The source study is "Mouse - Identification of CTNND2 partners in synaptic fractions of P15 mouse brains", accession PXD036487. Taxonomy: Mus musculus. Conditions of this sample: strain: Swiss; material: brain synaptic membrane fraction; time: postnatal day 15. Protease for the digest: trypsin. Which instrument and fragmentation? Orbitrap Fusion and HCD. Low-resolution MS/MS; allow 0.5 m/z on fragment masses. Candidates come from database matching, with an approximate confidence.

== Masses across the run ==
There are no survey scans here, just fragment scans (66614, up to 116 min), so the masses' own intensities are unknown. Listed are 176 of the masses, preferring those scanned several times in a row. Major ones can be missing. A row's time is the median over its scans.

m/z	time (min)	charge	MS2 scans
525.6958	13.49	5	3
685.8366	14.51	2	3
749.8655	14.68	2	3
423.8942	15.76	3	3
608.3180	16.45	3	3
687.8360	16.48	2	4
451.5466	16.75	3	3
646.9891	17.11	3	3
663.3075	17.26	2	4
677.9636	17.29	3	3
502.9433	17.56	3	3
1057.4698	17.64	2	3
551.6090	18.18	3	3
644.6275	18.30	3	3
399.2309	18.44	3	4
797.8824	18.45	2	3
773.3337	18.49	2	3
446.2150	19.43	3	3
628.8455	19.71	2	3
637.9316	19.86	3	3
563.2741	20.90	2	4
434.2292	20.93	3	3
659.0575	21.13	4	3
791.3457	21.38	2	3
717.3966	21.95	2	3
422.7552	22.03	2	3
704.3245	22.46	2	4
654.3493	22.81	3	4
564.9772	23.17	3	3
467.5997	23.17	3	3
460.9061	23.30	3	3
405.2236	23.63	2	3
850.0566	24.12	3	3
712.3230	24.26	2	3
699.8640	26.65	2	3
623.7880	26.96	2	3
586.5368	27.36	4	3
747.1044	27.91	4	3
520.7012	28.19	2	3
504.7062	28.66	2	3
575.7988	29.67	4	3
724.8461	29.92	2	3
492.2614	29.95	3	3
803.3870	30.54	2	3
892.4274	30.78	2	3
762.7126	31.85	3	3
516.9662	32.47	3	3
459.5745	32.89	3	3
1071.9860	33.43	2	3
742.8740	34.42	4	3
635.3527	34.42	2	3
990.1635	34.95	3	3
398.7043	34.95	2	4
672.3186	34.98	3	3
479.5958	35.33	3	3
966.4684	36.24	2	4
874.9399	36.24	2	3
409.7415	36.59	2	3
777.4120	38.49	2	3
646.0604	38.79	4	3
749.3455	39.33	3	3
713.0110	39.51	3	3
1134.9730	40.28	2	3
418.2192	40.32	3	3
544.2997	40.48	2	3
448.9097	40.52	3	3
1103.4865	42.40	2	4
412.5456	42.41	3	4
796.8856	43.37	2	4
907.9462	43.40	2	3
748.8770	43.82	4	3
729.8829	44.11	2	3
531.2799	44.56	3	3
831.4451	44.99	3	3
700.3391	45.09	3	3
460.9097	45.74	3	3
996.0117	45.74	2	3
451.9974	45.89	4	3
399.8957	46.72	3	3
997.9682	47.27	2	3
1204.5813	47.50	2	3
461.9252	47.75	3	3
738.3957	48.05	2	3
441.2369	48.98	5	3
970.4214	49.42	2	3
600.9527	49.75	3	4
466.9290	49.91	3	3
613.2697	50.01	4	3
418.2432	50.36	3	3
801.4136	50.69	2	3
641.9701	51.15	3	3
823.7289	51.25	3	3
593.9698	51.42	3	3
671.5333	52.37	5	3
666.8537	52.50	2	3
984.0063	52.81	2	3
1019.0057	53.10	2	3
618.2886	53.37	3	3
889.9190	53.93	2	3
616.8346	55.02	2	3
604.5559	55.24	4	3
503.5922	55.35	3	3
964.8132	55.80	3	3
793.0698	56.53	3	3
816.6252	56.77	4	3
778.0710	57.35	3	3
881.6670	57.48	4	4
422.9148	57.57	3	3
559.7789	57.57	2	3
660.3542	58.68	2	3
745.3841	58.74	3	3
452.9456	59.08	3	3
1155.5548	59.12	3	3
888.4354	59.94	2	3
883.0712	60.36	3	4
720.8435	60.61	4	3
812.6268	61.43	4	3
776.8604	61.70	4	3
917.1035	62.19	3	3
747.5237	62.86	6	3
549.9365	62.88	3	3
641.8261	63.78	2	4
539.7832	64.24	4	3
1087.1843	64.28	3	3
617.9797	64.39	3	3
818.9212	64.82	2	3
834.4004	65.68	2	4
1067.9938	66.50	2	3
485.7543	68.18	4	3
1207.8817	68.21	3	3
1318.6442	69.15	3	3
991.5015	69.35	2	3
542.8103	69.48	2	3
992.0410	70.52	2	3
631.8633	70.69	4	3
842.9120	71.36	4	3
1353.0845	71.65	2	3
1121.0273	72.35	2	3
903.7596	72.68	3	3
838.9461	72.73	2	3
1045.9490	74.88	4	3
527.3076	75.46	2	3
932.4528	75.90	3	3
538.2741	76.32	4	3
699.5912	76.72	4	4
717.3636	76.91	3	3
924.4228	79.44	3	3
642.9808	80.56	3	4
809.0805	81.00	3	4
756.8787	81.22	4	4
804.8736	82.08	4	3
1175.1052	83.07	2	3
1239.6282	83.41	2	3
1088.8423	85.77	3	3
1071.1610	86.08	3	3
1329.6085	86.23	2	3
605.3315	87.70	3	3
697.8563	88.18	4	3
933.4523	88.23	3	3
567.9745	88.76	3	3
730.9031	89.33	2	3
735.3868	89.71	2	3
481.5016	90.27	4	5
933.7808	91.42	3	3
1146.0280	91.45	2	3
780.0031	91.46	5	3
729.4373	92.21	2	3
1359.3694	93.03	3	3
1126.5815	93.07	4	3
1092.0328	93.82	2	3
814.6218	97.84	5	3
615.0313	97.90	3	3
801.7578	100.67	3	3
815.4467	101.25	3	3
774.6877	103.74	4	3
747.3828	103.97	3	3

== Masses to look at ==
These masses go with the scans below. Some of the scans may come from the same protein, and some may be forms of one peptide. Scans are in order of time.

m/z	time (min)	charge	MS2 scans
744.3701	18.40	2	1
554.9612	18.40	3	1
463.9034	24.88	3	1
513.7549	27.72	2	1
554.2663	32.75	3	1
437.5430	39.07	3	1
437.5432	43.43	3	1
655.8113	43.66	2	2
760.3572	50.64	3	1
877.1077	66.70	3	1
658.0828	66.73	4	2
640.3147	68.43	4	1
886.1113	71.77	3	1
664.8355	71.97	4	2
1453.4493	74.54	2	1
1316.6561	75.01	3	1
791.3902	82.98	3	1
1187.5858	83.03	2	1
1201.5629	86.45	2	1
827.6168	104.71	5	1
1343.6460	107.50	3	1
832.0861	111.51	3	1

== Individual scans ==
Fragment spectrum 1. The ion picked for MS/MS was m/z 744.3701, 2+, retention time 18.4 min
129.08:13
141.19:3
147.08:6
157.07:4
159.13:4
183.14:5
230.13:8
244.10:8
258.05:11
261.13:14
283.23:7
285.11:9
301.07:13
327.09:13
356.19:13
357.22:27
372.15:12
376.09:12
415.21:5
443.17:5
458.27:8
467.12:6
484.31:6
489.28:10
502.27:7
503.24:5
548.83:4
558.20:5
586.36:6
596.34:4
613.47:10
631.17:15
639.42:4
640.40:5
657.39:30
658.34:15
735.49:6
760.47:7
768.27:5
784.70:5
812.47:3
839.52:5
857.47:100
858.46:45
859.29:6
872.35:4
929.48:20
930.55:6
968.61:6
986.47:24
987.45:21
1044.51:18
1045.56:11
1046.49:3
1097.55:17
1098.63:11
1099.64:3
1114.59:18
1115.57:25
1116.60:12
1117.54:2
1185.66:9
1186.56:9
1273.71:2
Best hit: AGSSAQEPSSQTPLK - almost certain
From: C-Jun-amino-terminal kinase-interacting protein 4 (Spag9, Q58A65)
Ions assigned:
  129.08 b2
  147.08 y1
  285.11 b4-18
  356.19 b5-18
  357.22 y3
  458.27 y4
  484.31 b6-18
  502.27 b6
  586.36 y5
  631.17 b7
  735.49 p-18(2+)
  760.47 y7
  839.52 y8-18
  857.47 y8
  858.46 y8 iso1
  968.61 y9-18
  986.47 y9
  1097.55 y10-17
  1098.63 y10-17 iso1
  1114.59 y10
  1185.66 y11

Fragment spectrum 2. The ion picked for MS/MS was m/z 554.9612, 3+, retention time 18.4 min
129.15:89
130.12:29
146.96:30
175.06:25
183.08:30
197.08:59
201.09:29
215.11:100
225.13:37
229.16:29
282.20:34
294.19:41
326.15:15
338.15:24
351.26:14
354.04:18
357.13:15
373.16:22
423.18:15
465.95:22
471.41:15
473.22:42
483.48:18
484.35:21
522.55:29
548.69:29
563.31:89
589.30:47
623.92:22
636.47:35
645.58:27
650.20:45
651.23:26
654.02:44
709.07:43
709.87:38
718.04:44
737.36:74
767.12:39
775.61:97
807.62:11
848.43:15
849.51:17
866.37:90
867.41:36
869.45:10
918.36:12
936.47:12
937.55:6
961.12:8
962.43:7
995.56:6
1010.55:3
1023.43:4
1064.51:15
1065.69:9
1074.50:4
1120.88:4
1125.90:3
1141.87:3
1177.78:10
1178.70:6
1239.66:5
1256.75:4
Best hit: LDQELKEQQKEFK - almost certain
From: C-Jun-amino-terminal kinase-interacting protein 4 (Spag9, Q58A65)
Ions assigned:
  129.15 y1-18
  146.96 y1
  201.09 a2
  229.16 b2
  294.19 y2
  357.13 b3
  423.18 y3
  589.30 y9(2+)
  654.02 y10(2+)
  718.04 y11(2+)
  775.61 y12(2+)
  807.62 y6
  936.47 y7
  937.55 y7 iso1
  1064.51 y8
  1065.69 y8 iso1
  1177.78 y9
  1178.70 y9 iso1

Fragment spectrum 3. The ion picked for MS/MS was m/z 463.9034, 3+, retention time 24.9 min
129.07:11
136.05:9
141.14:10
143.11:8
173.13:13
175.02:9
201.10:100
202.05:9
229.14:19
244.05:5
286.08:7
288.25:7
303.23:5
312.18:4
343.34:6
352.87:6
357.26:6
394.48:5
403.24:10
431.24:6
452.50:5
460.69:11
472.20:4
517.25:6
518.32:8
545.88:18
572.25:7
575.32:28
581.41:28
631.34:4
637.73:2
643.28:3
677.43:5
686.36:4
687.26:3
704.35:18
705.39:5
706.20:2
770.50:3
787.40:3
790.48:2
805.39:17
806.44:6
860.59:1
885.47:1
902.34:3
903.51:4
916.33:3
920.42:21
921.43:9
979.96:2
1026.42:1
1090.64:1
Best hit: DIAGLDTEGSKQR - almost certain
From: C-Jun-amino-terminal kinase-interacting protein 4 (Spag9, Q58A65)
Ions assigned:
  175.02 y1
  201.10 a2
  229.14 b2
  286.08 y2-17
  288.25 y5(2+)
  303.23 y2
  352.87 y6(2+)
  357.26 b4
  403.24 y7(2+)
  431.24 y3
  460.69 y8(2+)
  517.25 y9(2+)
  518.32 y4
  545.88 y10(2+)
  572.25 y11-18(2+)
  575.32 y5
  581.41 y11(2+)
  637.73 y12(2+)
  686.36 b7
  704.35 y6
  705.39 y6 iso1
  805.39 y7
  806.44 y7 iso1
  920.42 y8
  921.43 y8 iso1
  1090.64 y10

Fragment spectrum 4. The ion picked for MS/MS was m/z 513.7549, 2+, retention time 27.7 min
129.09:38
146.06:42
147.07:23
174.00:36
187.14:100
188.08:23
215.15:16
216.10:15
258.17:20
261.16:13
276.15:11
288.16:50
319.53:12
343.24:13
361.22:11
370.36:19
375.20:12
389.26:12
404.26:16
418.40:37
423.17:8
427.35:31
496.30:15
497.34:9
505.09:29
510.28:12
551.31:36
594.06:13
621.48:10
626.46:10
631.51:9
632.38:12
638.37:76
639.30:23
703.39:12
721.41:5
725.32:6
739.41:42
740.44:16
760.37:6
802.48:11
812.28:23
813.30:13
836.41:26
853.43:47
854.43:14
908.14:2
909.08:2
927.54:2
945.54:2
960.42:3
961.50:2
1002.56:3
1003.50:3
Best hit: [+42.0106]-MNTSFTRK - almost certain
From: 2',3'-cyclic-nucleotide 3'-phosphodiesterase (Cnp, P16330)
Ions assigned:
  129.09 y1-18
  146.06 a1
  147.07 y1
  174.00 b1
  276.15 y4(2+)
  288.16 b2
  361.22 a3 or y6-18(2+)
  370.36 y6(2+)
  389.26 b3
  404.26 y3
  418.40 y7-18(2+)
  427.35 y7(2+)
  551.31 y4
  638.37 y5
  639.30 y5 iso1
  721.41 y6-18
  739.41 y6
  740.44 y6 iso1
  836.41 y7-17
  853.43 y7
  854.43 y7 iso1

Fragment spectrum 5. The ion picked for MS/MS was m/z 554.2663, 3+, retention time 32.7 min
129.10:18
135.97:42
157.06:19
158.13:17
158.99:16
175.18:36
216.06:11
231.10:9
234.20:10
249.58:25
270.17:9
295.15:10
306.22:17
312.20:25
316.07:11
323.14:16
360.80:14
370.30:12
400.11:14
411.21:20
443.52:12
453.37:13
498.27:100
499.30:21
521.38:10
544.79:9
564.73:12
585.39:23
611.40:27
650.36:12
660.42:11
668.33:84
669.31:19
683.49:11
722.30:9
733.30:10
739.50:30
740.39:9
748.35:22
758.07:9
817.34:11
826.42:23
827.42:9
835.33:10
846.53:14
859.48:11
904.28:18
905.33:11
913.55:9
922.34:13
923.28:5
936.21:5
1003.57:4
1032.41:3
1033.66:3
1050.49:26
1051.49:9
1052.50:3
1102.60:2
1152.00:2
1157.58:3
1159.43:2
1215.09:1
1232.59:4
Best hit: NAHFDYSSAGLSVHR - almost certain
From: Hdc homolog, cell cycle regulator (Heca, Q3V1N5)
Ions assigned:
  135.97 Imm-Y
  175.18 y1
  295.15 a3 or y2-17
  306.22 y5(2+) or b3-17
  312.20 y2
  323.14 b3
  370.30 y7(2+)
  411.21 y3
  498.27 y4
  499.30 y4 iso1
  585.39 b5
  611.40 y5
  650.36 y6-18
  668.33 y6
  669.31 y6 iso1
  739.50 y7
  740.39 y7 iso1
  748.35 b6
  817.34 b7-18
  826.42 y8
  827.42 y8 iso1
  835.33 b7
  913.55 y9
  922.34 b8
  923.28 b8 iso1
  1032.41 b10-18
  1050.49 b10
  1051.49 b10 iso1
  1232.59 b12-18

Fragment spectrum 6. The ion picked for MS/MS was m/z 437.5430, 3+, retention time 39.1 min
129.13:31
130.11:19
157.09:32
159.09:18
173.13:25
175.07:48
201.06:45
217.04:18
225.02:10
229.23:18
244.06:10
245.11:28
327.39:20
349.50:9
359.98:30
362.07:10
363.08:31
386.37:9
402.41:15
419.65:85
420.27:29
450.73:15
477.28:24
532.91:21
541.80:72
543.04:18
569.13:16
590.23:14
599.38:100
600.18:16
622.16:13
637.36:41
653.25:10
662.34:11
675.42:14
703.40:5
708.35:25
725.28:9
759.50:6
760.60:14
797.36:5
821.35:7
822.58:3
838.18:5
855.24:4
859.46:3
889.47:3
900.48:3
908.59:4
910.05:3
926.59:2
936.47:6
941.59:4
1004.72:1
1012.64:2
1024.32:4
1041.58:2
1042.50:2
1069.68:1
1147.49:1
Best hit: LDEDLAGYCRR - almost certain
From: 2',3'-cyclic-nucleotide 3'-phosphodiesterase (Cnp, P16330)
Ions assigned:
  157.09 y1-18
  175.07 y1
  201.06 a2
  229.23 b2
  363.08 y6(2+)
  419.65 y7(2+)
  477.28 y8(2+)
  532.91 y9-18(2+)
  541.80 y9(2+)
  569.13 b10(2+)
  590.23 y10-18(2+)
  599.38 y10(2+)
  708.35 y6-17
  725.28 y6
  821.35 y7-17
  859.46 b8-18
  936.47 y8-17

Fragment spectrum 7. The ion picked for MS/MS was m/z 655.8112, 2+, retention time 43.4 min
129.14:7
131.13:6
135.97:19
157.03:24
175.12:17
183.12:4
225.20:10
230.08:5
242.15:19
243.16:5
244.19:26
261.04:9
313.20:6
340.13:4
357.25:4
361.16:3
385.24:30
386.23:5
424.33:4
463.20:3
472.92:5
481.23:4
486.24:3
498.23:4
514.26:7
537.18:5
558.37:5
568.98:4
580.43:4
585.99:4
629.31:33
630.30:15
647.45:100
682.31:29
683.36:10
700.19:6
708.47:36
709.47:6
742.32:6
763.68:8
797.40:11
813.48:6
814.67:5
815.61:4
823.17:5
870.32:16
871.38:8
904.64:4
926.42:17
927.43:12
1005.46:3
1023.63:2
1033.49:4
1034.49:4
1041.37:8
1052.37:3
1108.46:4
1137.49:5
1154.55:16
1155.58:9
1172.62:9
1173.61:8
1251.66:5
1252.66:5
Best hit: RLDEDLAGYCR - almost certain
From: 2',3'-cyclic-nucleotide 3'-phosphodiesterase (Cnp, P16330)
Ions assigned:
  129.14 a1
  135.97 Imm-Y
  157.03 y1-18
  175.12 y1
  242.15 a2
  261.04 y2-17
  357.25 a3
  385.24 b3
  386.23 b3 iso1
  481.23 y4-17
  486.24 a4
  498.23 y4
  514.26 b4
  629.31 b5
  630.30 b5 iso1
  682.31 y6
  683.36 y6 iso1
  742.32 b6
  797.40 y7
  813.48 b7
  870.32 b8
  871.38 b8 iso1
  926.42 y8
  927.43 y8 iso1
  1005.46 a9
  1033.49 b9
  1041.37 y9
  1137.49 y10-17
  1154.55 y10
  1155.58 y10 iso1

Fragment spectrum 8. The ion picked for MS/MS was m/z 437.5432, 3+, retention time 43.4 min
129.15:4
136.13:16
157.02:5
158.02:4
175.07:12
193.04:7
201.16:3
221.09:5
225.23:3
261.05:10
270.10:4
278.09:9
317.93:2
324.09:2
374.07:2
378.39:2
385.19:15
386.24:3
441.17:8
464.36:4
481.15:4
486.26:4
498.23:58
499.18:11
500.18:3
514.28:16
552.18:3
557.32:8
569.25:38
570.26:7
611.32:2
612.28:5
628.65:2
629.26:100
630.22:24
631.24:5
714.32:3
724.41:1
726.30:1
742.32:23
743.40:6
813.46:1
Same neutral mass as scan 7, in a different charge state and at about the same time. Shared peaks include scan 7's b3, b4, b5, b6, b7, y1 and y4.
Best hit: RLDEDLAGYCR - almost certain
From: 2',3'-cyclic-nucleotide 3'-phosphodiesterase (Cnp, P16330)
Ions assigned:
  129.15 a1
  136.13 Imm-Y
  157.02 y1-18
  175.07 y1
  221.09 y3(2+)
  261.05 y2-17
  270.10 b2
  278.09 y2
  385.19 b3
  386.24 b3 iso1
  441.17 y3
  481.15 y4-17
  486.26 a4
  498.23 y4
  499.18 y4 iso1
  514.28 b4
  552.18 y5-17
  569.25 y5
  570.26 y5 iso1
  612.28 b5-17
  629.26 b5
  630.22 b5 iso1
  742.32 b6
  743.40 b6 iso1
  813.46 b7

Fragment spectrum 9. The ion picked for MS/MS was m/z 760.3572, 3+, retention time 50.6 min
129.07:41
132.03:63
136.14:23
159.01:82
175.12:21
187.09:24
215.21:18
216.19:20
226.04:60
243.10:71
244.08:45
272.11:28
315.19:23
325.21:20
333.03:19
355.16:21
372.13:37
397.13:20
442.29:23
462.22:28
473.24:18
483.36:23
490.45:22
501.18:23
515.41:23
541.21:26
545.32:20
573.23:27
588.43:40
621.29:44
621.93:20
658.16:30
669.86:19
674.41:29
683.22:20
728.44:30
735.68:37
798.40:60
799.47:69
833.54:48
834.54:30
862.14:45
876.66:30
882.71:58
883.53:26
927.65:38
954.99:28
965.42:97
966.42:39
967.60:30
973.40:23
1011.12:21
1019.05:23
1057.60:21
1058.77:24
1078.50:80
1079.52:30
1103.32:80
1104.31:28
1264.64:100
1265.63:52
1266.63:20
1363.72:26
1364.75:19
Best hit: NQEELSSQVWICTSTHSTTK - almost certain
From: C-Jun-amino-terminal kinase-interacting protein 4 (Spag9, Q58A65)
Ions assigned:
  129.07 y1-18
  159.01 Imm-W
  175.12 y3(2+)
  226.04 b2-17
  243.10 b2
  355.16 b3-17
  372.13 b3
  483.36 y9(2+)
  501.18 b4
  573.23 y5
  658.16 b11(2+)
  674.41 y6
  683.22 b6-18
  833.54 y15(2+)
  965.42 y9
  966.42 y9 iso1
  1019.05 y18(2+)
  1078.50 y10
  1079.52 y10 iso1
  1264.64 y11
  1265.63 y11 iso1
  1363.72 y12
  1364.75 y12 iso1

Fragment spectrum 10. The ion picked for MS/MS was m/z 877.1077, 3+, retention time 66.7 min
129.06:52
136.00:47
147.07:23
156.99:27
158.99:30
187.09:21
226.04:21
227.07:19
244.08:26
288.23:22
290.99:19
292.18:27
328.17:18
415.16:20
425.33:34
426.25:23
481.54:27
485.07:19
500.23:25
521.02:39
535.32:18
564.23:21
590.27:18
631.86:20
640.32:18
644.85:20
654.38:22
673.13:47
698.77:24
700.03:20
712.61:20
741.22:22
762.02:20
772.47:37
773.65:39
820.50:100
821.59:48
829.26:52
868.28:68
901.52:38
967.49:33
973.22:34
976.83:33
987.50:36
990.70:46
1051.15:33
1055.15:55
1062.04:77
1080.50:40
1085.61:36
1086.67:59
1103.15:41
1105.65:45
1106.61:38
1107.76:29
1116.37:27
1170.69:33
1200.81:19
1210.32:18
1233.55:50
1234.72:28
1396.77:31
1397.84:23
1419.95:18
Best hit: TRDGGSVVGASVFYKDIAGLDTEGSK - almost certain
From: C-Jun-amino-terminal kinase-interacting protein 4 (Spag9, Q58A65)
Ions assigned:
  129.06 y1-18
  136.00 Imm-Y
  147.07 y1
  187.09 b3(2+)
  244.08 b5(2+)
  290.99 y3
  415.16 b9(2+)
  521.02 y5
  673.13 b7
  698.77 b14(2+) or y13(2+)
  772.47 y14(2+) or b8
  820.50 b16(2+)
  829.26 b9
  987.50 b11
  990.70 y10
  1055.15 b21(2+)
  1086.67 b12
  1105.65 y11 or b22(2+)
  1233.55 y12 or b13
  1396.77 y13 or b14

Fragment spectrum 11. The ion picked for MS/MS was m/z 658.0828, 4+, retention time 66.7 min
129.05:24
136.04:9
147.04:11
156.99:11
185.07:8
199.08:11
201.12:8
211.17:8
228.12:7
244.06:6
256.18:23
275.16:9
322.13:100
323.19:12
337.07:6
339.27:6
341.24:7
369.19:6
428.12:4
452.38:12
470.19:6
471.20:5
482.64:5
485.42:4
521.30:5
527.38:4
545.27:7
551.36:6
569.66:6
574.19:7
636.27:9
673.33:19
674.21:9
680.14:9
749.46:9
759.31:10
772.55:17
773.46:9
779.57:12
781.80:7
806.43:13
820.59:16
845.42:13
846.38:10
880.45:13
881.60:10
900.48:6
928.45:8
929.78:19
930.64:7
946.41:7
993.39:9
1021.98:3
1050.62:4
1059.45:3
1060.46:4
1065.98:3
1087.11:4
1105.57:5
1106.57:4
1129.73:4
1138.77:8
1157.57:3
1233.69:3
The same neutral mass as scan 10, in a different charge state and at about the same time. The peaks in common include scan 10's b7, b16(2+), y1 and y5.
Best hit: TRDGGSVVGASVFYKDIAGLDTEGSK - almost certain
From: C-Jun-amino-terminal kinase-interacting protein 4 (Spag9, Q58A65)
Ions assigned:
  129.05 y1-18
  136.04 Imm-Y
  147.04 y1
  470.19 b5-17
  521.30 y5
  574.19 b6
  636.27 y6
  673.33 b7
  674.21 b7 iso1
  749.46 y7
  772.55 y14(2+) or b8
  806.43 y8
  820.59 b16(2+)
  900.48 b10
  929.78 y18(2+)

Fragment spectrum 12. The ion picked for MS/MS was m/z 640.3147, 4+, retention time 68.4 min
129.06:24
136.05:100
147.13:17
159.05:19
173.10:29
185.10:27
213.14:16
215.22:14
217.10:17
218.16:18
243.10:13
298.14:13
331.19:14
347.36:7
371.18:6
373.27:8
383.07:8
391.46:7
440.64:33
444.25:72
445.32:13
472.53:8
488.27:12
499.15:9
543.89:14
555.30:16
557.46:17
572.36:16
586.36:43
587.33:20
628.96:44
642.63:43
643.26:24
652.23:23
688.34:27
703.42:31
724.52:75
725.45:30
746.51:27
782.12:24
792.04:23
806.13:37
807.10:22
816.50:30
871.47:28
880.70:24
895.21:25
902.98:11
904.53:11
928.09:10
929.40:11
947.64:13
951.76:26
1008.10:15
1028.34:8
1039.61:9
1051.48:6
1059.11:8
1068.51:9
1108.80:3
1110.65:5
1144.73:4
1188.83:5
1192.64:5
Best hit: KQYVGAAHGMAGIYYMLMQPEAK isolated at M+1 - almost certain
From: LanC-like protein 2 (Lancl2, Q9JJK2)
Ions assigned:
  129.06 y1-18 or b2(2+)
  136.05 Imm-Y
  147.13 y1
  218.16 y2
  347.36 y3
  391.46 b12(3+)
  444.25 y4
  445.32 y4 iso1
  555.30 y5-17
  572.36 y5
  586.36 b12(2+)
  642.63 b13(2+)
  703.42 y6
  724.52 b14(2+)
  806.13 b15(2+)
  816.50 y7
  871.47 b16(2+)
  928.09 b17(2+)
  947.64 y8
  1110.65 y9

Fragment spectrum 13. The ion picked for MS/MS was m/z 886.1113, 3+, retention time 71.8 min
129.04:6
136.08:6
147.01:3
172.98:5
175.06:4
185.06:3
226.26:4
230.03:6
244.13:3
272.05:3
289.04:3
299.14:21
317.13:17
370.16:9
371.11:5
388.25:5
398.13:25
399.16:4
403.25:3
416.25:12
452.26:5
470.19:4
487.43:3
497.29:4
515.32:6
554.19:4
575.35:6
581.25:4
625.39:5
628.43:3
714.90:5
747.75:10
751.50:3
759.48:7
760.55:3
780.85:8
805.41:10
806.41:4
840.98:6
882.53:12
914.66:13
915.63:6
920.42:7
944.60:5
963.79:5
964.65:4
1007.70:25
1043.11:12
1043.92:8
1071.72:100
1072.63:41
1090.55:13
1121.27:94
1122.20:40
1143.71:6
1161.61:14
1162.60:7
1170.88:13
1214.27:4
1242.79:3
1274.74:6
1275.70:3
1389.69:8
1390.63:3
Relative to scan 3, this peptide measures about 1266.62 Da heavier. Recurring here: scan 3's y1, y5, y7, y7(2+), y8 and y10. Shifted by that mass, divided by the ion's charge: that scan's y11(2+) to 1214.27 (y23(2+) here).
Best hit: DGGSVVGASVFYKDIAGLDTEGSKQR - almost certain
From: C-Jun-amino-terminal kinase-interacting protein 4 (Spag9, Q58A65)
Ions assigned:
  136.08 Imm-Y
  172.98 b2
  175.06 y1
  230.03 b3
  299.14 b4-18
  317.13 b4
  398.13 b5-18
  399.16 b5-18 iso1
  403.25 y7(2+)
  416.25 b5
  497.29 b6-18
  515.32 b6
  554.19 b7-18
  575.35 y5
  747.75 y21(3+)
  759.48 y14(2+)
  780.85 y22(3+)
  805.41 y7
  806.41 y7 iso1
  840.98 y15(2+)
  914.66 y16(2+)
  920.42 y8
  1007.70 y18(2+)
  1043.11 y19(2+)
  1071.72 y20(2+)
  1090.55 y10
  1121.27 y21(2+)
  1161.61 y11
  1162.60 y11 iso1
  1170.88 y22(2+)
  1214.27 y23(2+)
  1242.79 y24(2+)
  1274.74 y12
  1275.70 y12 iso1
  1389.69 y13
  1390.63 y13 iso1

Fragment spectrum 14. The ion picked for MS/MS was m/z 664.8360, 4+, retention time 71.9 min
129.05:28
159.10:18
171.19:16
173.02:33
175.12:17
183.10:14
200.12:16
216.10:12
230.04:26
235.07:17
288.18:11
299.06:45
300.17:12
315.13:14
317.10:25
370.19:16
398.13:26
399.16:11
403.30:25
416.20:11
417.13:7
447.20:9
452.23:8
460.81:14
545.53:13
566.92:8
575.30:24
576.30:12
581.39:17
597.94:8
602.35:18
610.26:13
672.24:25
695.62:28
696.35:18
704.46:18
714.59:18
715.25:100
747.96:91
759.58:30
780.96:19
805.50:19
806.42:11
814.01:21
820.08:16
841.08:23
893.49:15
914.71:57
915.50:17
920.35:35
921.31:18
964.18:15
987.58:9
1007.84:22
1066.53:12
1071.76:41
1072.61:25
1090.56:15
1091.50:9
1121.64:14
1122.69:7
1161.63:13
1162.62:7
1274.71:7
The same neutral mass as scan 13, at another charge and at about the same time. Recurring here: that scan's y12, y14(2+), y15(2+), y16(2+), y18(2+), y20(2+), y21(3+) and y22(3+).
Best hit: DGGSVVGASVFYKDIAGLDTEGSKQR - almost certain
From: C-Jun-amino-terminal kinase-interacting protein 4 (Spag9, Q58A65)
Ions assigned:
  173.02 b2
  175.12 y1
  216.10 y3(2+)
  230.04 b3
  288.18 y5(2+)
  299.06 b4-18
  317.10 b4
  398.13 b5-18
  403.30 y7(2+)
  416.20 b5
  460.81 y8(2+)
  575.30 y5
  576.30 y5 iso1
  581.39 y11(2+)
  610.26 y16(3+)
  672.24 y18(3+)
  695.62 y13(2+) or y19(3+)
  704.46 y6
  747.96 y21(3+)
  759.58 y14(2+)
  780.96 y22(3+)
  805.50 y7
  806.42 y7 iso1
  841.08 y15(2+)
  914.71 y16(2+)
  920.35 y8
  921.31 y8 iso1
  964.18 y17(2+)
  1007.84 y18(2+)
  1071.76 y20(2+)
  1090.56 y10
  1091.50 y10 iso1
  1161.63 y11
  1162.62 y11 iso1
  1274.71 y12

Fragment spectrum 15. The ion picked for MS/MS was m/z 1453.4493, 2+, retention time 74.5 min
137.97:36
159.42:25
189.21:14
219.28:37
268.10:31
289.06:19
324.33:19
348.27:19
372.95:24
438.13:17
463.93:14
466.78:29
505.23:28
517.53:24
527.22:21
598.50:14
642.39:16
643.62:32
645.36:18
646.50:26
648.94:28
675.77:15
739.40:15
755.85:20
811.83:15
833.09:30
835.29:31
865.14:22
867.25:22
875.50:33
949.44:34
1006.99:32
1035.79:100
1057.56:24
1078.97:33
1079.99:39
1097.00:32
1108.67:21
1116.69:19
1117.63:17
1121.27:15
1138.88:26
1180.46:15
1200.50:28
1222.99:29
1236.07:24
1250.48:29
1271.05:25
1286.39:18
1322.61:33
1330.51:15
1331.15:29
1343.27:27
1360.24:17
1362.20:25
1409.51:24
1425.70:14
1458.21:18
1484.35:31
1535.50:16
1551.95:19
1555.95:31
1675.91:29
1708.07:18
Best hit: none found

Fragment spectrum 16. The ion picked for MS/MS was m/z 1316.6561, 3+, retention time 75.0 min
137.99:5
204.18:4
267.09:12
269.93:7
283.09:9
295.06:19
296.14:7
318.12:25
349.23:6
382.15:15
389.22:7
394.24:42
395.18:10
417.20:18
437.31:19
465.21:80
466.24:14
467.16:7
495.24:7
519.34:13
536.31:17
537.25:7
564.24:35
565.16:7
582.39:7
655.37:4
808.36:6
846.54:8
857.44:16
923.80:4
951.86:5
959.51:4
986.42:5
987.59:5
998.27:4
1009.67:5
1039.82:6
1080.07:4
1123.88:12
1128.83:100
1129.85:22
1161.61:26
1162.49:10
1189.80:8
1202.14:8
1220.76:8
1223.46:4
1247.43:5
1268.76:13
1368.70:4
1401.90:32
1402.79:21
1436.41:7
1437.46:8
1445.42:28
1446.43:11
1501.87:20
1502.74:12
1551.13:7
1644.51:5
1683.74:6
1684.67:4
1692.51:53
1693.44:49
Best hit: FFVAVPGQVISPQSSSGGADLTADKAGSSAQEPSSQTPLK isolated at M+1 - more likely than not / FFVAVPGQ[+0.9840]VISPQSSSGGADLTADKAGSSAQEPSSQTPLK - less likely / FFVAVPGQVISPQ[+0.9840]SSSGGADLTADKAGSSAQEPSSQTPLK - less likely
From: C-Jun-amino-terminal kinase-interacting protein 4 (Spag9, Q58A65)
Ions assigned under the best match:
  267.09 a2
  295.06 b2
  394.24 b3
  395.18 b3 iso1
  437.31 a4
  465.21 b4
  466.24 b4 iso1
  536.31 a5
  564.24 b5
  565.16 b5 iso1
  655.37 y6-18
  808.36 y16(2+)
  846.54 b8
  857.44 y8
  951.86 y19(2+)
  986.42 y9
  1128.83 y35(3+)
  1161.61 y36(3+)
  1202.14 y25(2+)
  1401.90 y29(2+)
  1445.42 y30(2+)
  1501.87 y31(2+)
  1551.13 y32(2+)
  1692.51 y35(2+)

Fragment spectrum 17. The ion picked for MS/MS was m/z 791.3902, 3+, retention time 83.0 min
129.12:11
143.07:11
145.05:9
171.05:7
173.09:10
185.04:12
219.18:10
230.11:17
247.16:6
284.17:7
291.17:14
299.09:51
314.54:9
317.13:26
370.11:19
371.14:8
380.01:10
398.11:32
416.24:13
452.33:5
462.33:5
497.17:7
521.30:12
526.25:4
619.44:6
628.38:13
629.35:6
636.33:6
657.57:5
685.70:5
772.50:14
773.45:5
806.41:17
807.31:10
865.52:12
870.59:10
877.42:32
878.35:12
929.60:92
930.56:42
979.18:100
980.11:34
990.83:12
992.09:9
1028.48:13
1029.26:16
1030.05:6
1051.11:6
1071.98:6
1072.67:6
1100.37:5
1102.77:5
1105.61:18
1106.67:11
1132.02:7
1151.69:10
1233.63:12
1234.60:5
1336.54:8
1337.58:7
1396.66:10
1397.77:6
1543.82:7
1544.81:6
Against scan 10, the neutral mass is about 257.15 Da lighter. Recurring here: that scan's y3 and y5. Shifted by that mass: scan 10's b7 to 416.24 (b5 here).
Best hit: DGGSVVGASVFYKDIAGLDTEGSK - almost certain
From: C-Jun-amino-terminal kinase-interacting protein 4 (Spag9, Q58A65)
Ions assigned:
  129.12 y1-18
  145.05 a2
  173.09 b2
  230.11 b3
  291.17 y3
  299.09 b4-18
  317.13 b4
  398.11 b5-18
  416.24 b5
  497.17 b6-18
  521.30 y5
  636.33 y6
  772.50 y14(2+)
  806.41 y8
  807.31 y8 iso1
  865.52 y16(2+)
  877.42 y9
  878.35 y9 iso1
  929.60 y18(2+)
  979.18 y19(2+)
  1028.48 y20(2+)
  1071.98 y21(2+)
  1105.61 y11
  1106.67 y11 iso1
  1233.63 y12
  1234.60 y12 iso1
  1396.66 y13
  1397.77 y13 iso1
  1543.82 y14
  1544.81 y14 iso1

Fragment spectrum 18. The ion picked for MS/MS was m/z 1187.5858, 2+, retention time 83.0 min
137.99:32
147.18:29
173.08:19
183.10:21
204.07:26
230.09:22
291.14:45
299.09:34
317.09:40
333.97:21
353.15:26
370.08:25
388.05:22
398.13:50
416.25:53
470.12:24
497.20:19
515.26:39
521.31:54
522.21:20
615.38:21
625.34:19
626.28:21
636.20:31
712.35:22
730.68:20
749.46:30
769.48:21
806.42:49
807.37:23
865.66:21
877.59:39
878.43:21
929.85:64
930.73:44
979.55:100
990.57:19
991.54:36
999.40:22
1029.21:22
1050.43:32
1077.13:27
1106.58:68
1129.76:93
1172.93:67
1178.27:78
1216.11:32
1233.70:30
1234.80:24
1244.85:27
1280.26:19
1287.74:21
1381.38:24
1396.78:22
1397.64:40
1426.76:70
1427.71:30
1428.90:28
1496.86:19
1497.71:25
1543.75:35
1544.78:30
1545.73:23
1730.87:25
Best hit: DGGSVVGASVFYKDIAGLDTEGSK isolated at M+2 - almost certain
From: C-Jun-amino-terminal kinase-interacting protein 4 (Spag9, Q58A65)
Ions assigned:
  147.18 y1
  173.08 b2
  230.09 b3
  291.14 y3
  299.09 b4-18
  317.09 b4
  398.13 b5-18
  416.25 b5
  497.20 b6-18
  515.26 b6
  521.31 y5
  522.21 y5 iso1
  615.38 a8
  625.34 b8-18
  636.20 y6
  712.35 b9-18
  749.46 y7
  806.42 y8
  807.37 y8 iso1
  865.66 y16(2+)
  877.59 y9
  878.43 y9 iso1
  929.85 y18(2+)
  990.57 y10
  1233.70 y12
  1234.80 y12 iso1
  1396.78 y13
  1543.75 y14
  1544.78 y14 iso1

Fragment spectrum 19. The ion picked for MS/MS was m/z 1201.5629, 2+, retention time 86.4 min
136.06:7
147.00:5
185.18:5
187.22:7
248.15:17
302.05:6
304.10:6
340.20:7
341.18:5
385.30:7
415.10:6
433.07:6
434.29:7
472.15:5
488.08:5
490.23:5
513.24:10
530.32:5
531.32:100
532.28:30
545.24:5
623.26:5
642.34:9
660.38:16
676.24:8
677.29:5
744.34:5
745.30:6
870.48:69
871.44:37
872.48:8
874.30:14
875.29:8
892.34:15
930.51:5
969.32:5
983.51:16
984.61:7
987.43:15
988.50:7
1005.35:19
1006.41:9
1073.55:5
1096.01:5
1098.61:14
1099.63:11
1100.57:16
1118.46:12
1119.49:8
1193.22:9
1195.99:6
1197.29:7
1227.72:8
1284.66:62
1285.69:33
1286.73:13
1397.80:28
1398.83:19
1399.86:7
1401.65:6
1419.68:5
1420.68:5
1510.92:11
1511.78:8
Best hit: MGDEGGESELLGEDLPLEPSVTK - almost certain
From: C-Jun-amino-terminal kinase-interacting protein 4 (Spag9, Q58A65)
Ions assigned:
  147.00 y1
  248.15 y2
  304.10 b3
  415.10 b4-18
  433.07 b4
  434.29 y4
  472.15 b5-18
  490.23 b5
  513.24 y5-18
  531.32 y5
  532.28 y5 iso1
  642.34 y6-18
  660.38 y6
  676.24 b7
  745.30 b8-18
  870.48 y8
  871.44 y8 iso1
  874.30 b9-18
  875.29 b9-18 iso1
  892.34 b9
  983.51 y9
  984.61 y9 iso1
  987.43 b10-18
  988.50 b10-18 iso1
  1005.35 b10
  1006.41 b10 iso1
  1098.61 y10
  1099.63 y10 iso1
  1100.57 b11-18
  1118.46 b11
  1119.49 b11 iso1
  1227.72 y11
  1284.66 y12
  1285.69 y12 iso1
  1397.80 y13
  1398.83 y13 iso1
  1401.65 b14-18
  1419.68 b14
  1420.68 b14 iso1
  1510.92 y14
  1511.78 y14 iso1

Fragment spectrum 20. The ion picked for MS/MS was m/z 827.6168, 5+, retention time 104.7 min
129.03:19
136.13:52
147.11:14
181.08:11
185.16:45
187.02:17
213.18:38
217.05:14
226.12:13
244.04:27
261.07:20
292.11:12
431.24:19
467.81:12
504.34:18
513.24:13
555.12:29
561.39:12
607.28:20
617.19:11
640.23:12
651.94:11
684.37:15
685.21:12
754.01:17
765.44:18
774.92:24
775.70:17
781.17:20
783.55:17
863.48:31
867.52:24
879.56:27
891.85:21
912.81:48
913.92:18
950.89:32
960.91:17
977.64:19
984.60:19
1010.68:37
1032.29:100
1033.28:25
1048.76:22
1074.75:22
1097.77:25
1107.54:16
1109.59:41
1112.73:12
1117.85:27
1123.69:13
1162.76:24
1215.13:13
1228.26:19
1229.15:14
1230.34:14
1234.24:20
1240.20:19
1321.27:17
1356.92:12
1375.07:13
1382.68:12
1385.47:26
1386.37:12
Best hit: VLVLDDTN[+0.9840]HERERLDQLFEMADQYQYQVVLVEPK - less likely / VLVLDDTNHERERLDQ[+0.9840]LFEMADQYQYQVVLVEPK - less likely / VLVLDDTNHER[+0.9840]ERLDQLFEMADQYQYQVVLVEPK - less likely
Localization is not certain.
From: 2',3'-cyclic-nucleotide 3'-phosphodiesterase (Cnp, P16330), if the peptide is right
Ions assigned under the best match:
  129.03 y1-18
  136.13 Imm-Y
  147.11 y1
  185.16 a2
  213.18 b2
  226.12 y2-18
  244.04 y2
  684.37 y6
  765.44 y7-18
  783.55 y7
  1074.75 y9
  1109.59 a10
  1162.76 b19(2+)
  1228.26 b20(2+)
  1321.27 b22(2+)
  1356.92 y22(2+)
  1385.47 b23(2+)

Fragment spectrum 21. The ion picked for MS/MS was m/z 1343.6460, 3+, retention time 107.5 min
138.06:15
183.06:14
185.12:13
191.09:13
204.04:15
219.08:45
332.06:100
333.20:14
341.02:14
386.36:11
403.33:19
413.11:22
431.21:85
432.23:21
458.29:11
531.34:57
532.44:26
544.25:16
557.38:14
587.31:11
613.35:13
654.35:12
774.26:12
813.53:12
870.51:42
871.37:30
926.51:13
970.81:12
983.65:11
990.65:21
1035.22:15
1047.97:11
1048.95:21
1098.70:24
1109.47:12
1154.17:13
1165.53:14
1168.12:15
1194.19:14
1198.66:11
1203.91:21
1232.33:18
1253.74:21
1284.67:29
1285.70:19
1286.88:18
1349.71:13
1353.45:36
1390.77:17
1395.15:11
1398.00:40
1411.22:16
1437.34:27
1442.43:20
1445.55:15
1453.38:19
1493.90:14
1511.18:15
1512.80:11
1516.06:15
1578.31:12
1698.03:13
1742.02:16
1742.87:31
Best hit: SMLVISGGEGYIDFRMGDEGGESELLGEDLPLEPSVTK isolated at M+2 - highly likely
From: C-Jun-amino-terminal kinase-interacting protein 4 (Spag9, Q58A65)
Ions assigned:
  191.09 a2
  219.08 b2
  332.06 b3
  431.21 b4
  432.23 b4 iso1
  531.34 y5
  532.44 y5 iso1
  544.25 b5
  613.35 b6-18
  813.53 b15(2+)
  870.51 y8
  871.37 y8 iso1
  983.65 y9
  1048.95 b20-18(2+)
  1098.70 y10
  1284.67 y12
  1285.70 y12 iso1
  1353.45 y25(2+)
  1398.00 y13
  1493.90 y14-17

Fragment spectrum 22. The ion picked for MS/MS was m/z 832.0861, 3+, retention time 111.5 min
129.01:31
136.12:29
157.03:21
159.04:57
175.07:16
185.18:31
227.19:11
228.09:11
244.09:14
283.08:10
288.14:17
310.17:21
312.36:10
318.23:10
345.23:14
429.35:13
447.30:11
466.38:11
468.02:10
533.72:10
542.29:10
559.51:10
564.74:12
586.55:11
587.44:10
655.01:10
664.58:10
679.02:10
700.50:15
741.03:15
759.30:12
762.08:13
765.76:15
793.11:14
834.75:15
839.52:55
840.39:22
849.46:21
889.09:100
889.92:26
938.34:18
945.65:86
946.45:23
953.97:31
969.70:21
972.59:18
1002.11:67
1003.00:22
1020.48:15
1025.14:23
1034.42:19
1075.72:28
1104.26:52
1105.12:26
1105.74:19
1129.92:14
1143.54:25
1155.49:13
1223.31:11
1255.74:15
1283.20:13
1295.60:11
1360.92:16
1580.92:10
Best hit: TGEGFLLVFSVTDRGSFEEIYK - almost certain
From: Ras-related protein R-Ras2 (Rras2, P62071)
Ions assigned:
  129.01 y1-18
  136.12 Imm-Y
  159.04 b2
  288.14 b3
  310.17 y2
  345.23 b4
  564.74 y9(2+)
  700.50 b7-18
  762.08 b14(2+)
  765.76 y13(2+)
  839.52 y14(2+)
  889.09 y15(2+)
  945.65 y16(2+)
  972.59 y8
  1002.11 y17(2+)
  1075.72 y18(2+)
  1104.26 y19(2+)

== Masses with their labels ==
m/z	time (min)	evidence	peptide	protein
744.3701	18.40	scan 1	AGSSAQEPSSQTPLK	Spag9
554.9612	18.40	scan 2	LDQELKEQQKEFK	Spag9
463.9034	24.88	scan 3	DIAGLDTEGSKQR	Spag9
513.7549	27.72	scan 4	[+42.0106]-MNTSFTRK	Cnp
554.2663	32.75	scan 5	NAHFDYSSAGLSVHR	Heca
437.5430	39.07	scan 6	LDEDLAGYCRR	Cnp
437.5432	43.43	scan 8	RLDEDLAGYCR	Cnp
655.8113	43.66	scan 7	RLDEDLAGYCR	Cnp
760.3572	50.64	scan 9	NQEELSSQVWICTSTHSTTK	Spag9
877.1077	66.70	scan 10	TRDGGSVVGASVFYKDIAGLDTEGSK	Spag9
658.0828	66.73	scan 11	TRDGGSVVGASVFYKDIAGLDTEGSK	Spag9
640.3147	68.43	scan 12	KQYVGAAHGMAGIYYMLMQPEAK isolated at M+1	Lancl2
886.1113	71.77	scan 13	DGGSVVGASVFYKDIAGLDTEGSKQR	Spag9
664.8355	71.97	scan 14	DGGSVVGASVFYKDIAGLDTEGSKQR	Spag9
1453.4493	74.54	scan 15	unknown	-
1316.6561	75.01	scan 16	FFVAVPGQVISPQSSSGGADLTADKAGSSAQEPSSQTPLK isolated at M+1 (modification uncertain)	Spag9
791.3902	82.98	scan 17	DGGSVVGASVFYKDIAGLDTEGSK	Spag9
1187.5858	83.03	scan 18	DGGSVVGASVFYKDIAGLDTEGSK isolated at M+2	Spag9
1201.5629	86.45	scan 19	MGDEGGESELLGEDLPLEPSVTK	Spag9
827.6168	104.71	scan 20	VLVLDDTN[+0.9840]HERERLDQLFEMADQYQYQVVLVEPK (only a guess)	Cnp, if the peptide is right
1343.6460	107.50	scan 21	SMLVISGGEGYIDFRMGDEGGESELLGEDLPLEPSVTK isolated at M+2	Spag9
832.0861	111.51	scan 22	TGEGFLLVFSVTDRGSFEEIYK	Rras2

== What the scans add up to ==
- Scans 1, 2, 3, 9, 10, 11, 13, 14, 16, 17, 18, 19 and 21: 10 peptides of C-Jun-amino-terminal kinase-interacting protein 4 (Spag9, Q58A65). These scans cover residues 700-727, 737-769 and 1228-1305 of its 1321 residues.
- Scans 4, 6, 7 and 8: 3 peptides of 2',3'-cyclic-nucleotide 3'-phosphodiesterase (Cnp, P16330). These scans cover residues 1-8 and 102-113 of its 420 residues. Scan 20 may belong here too.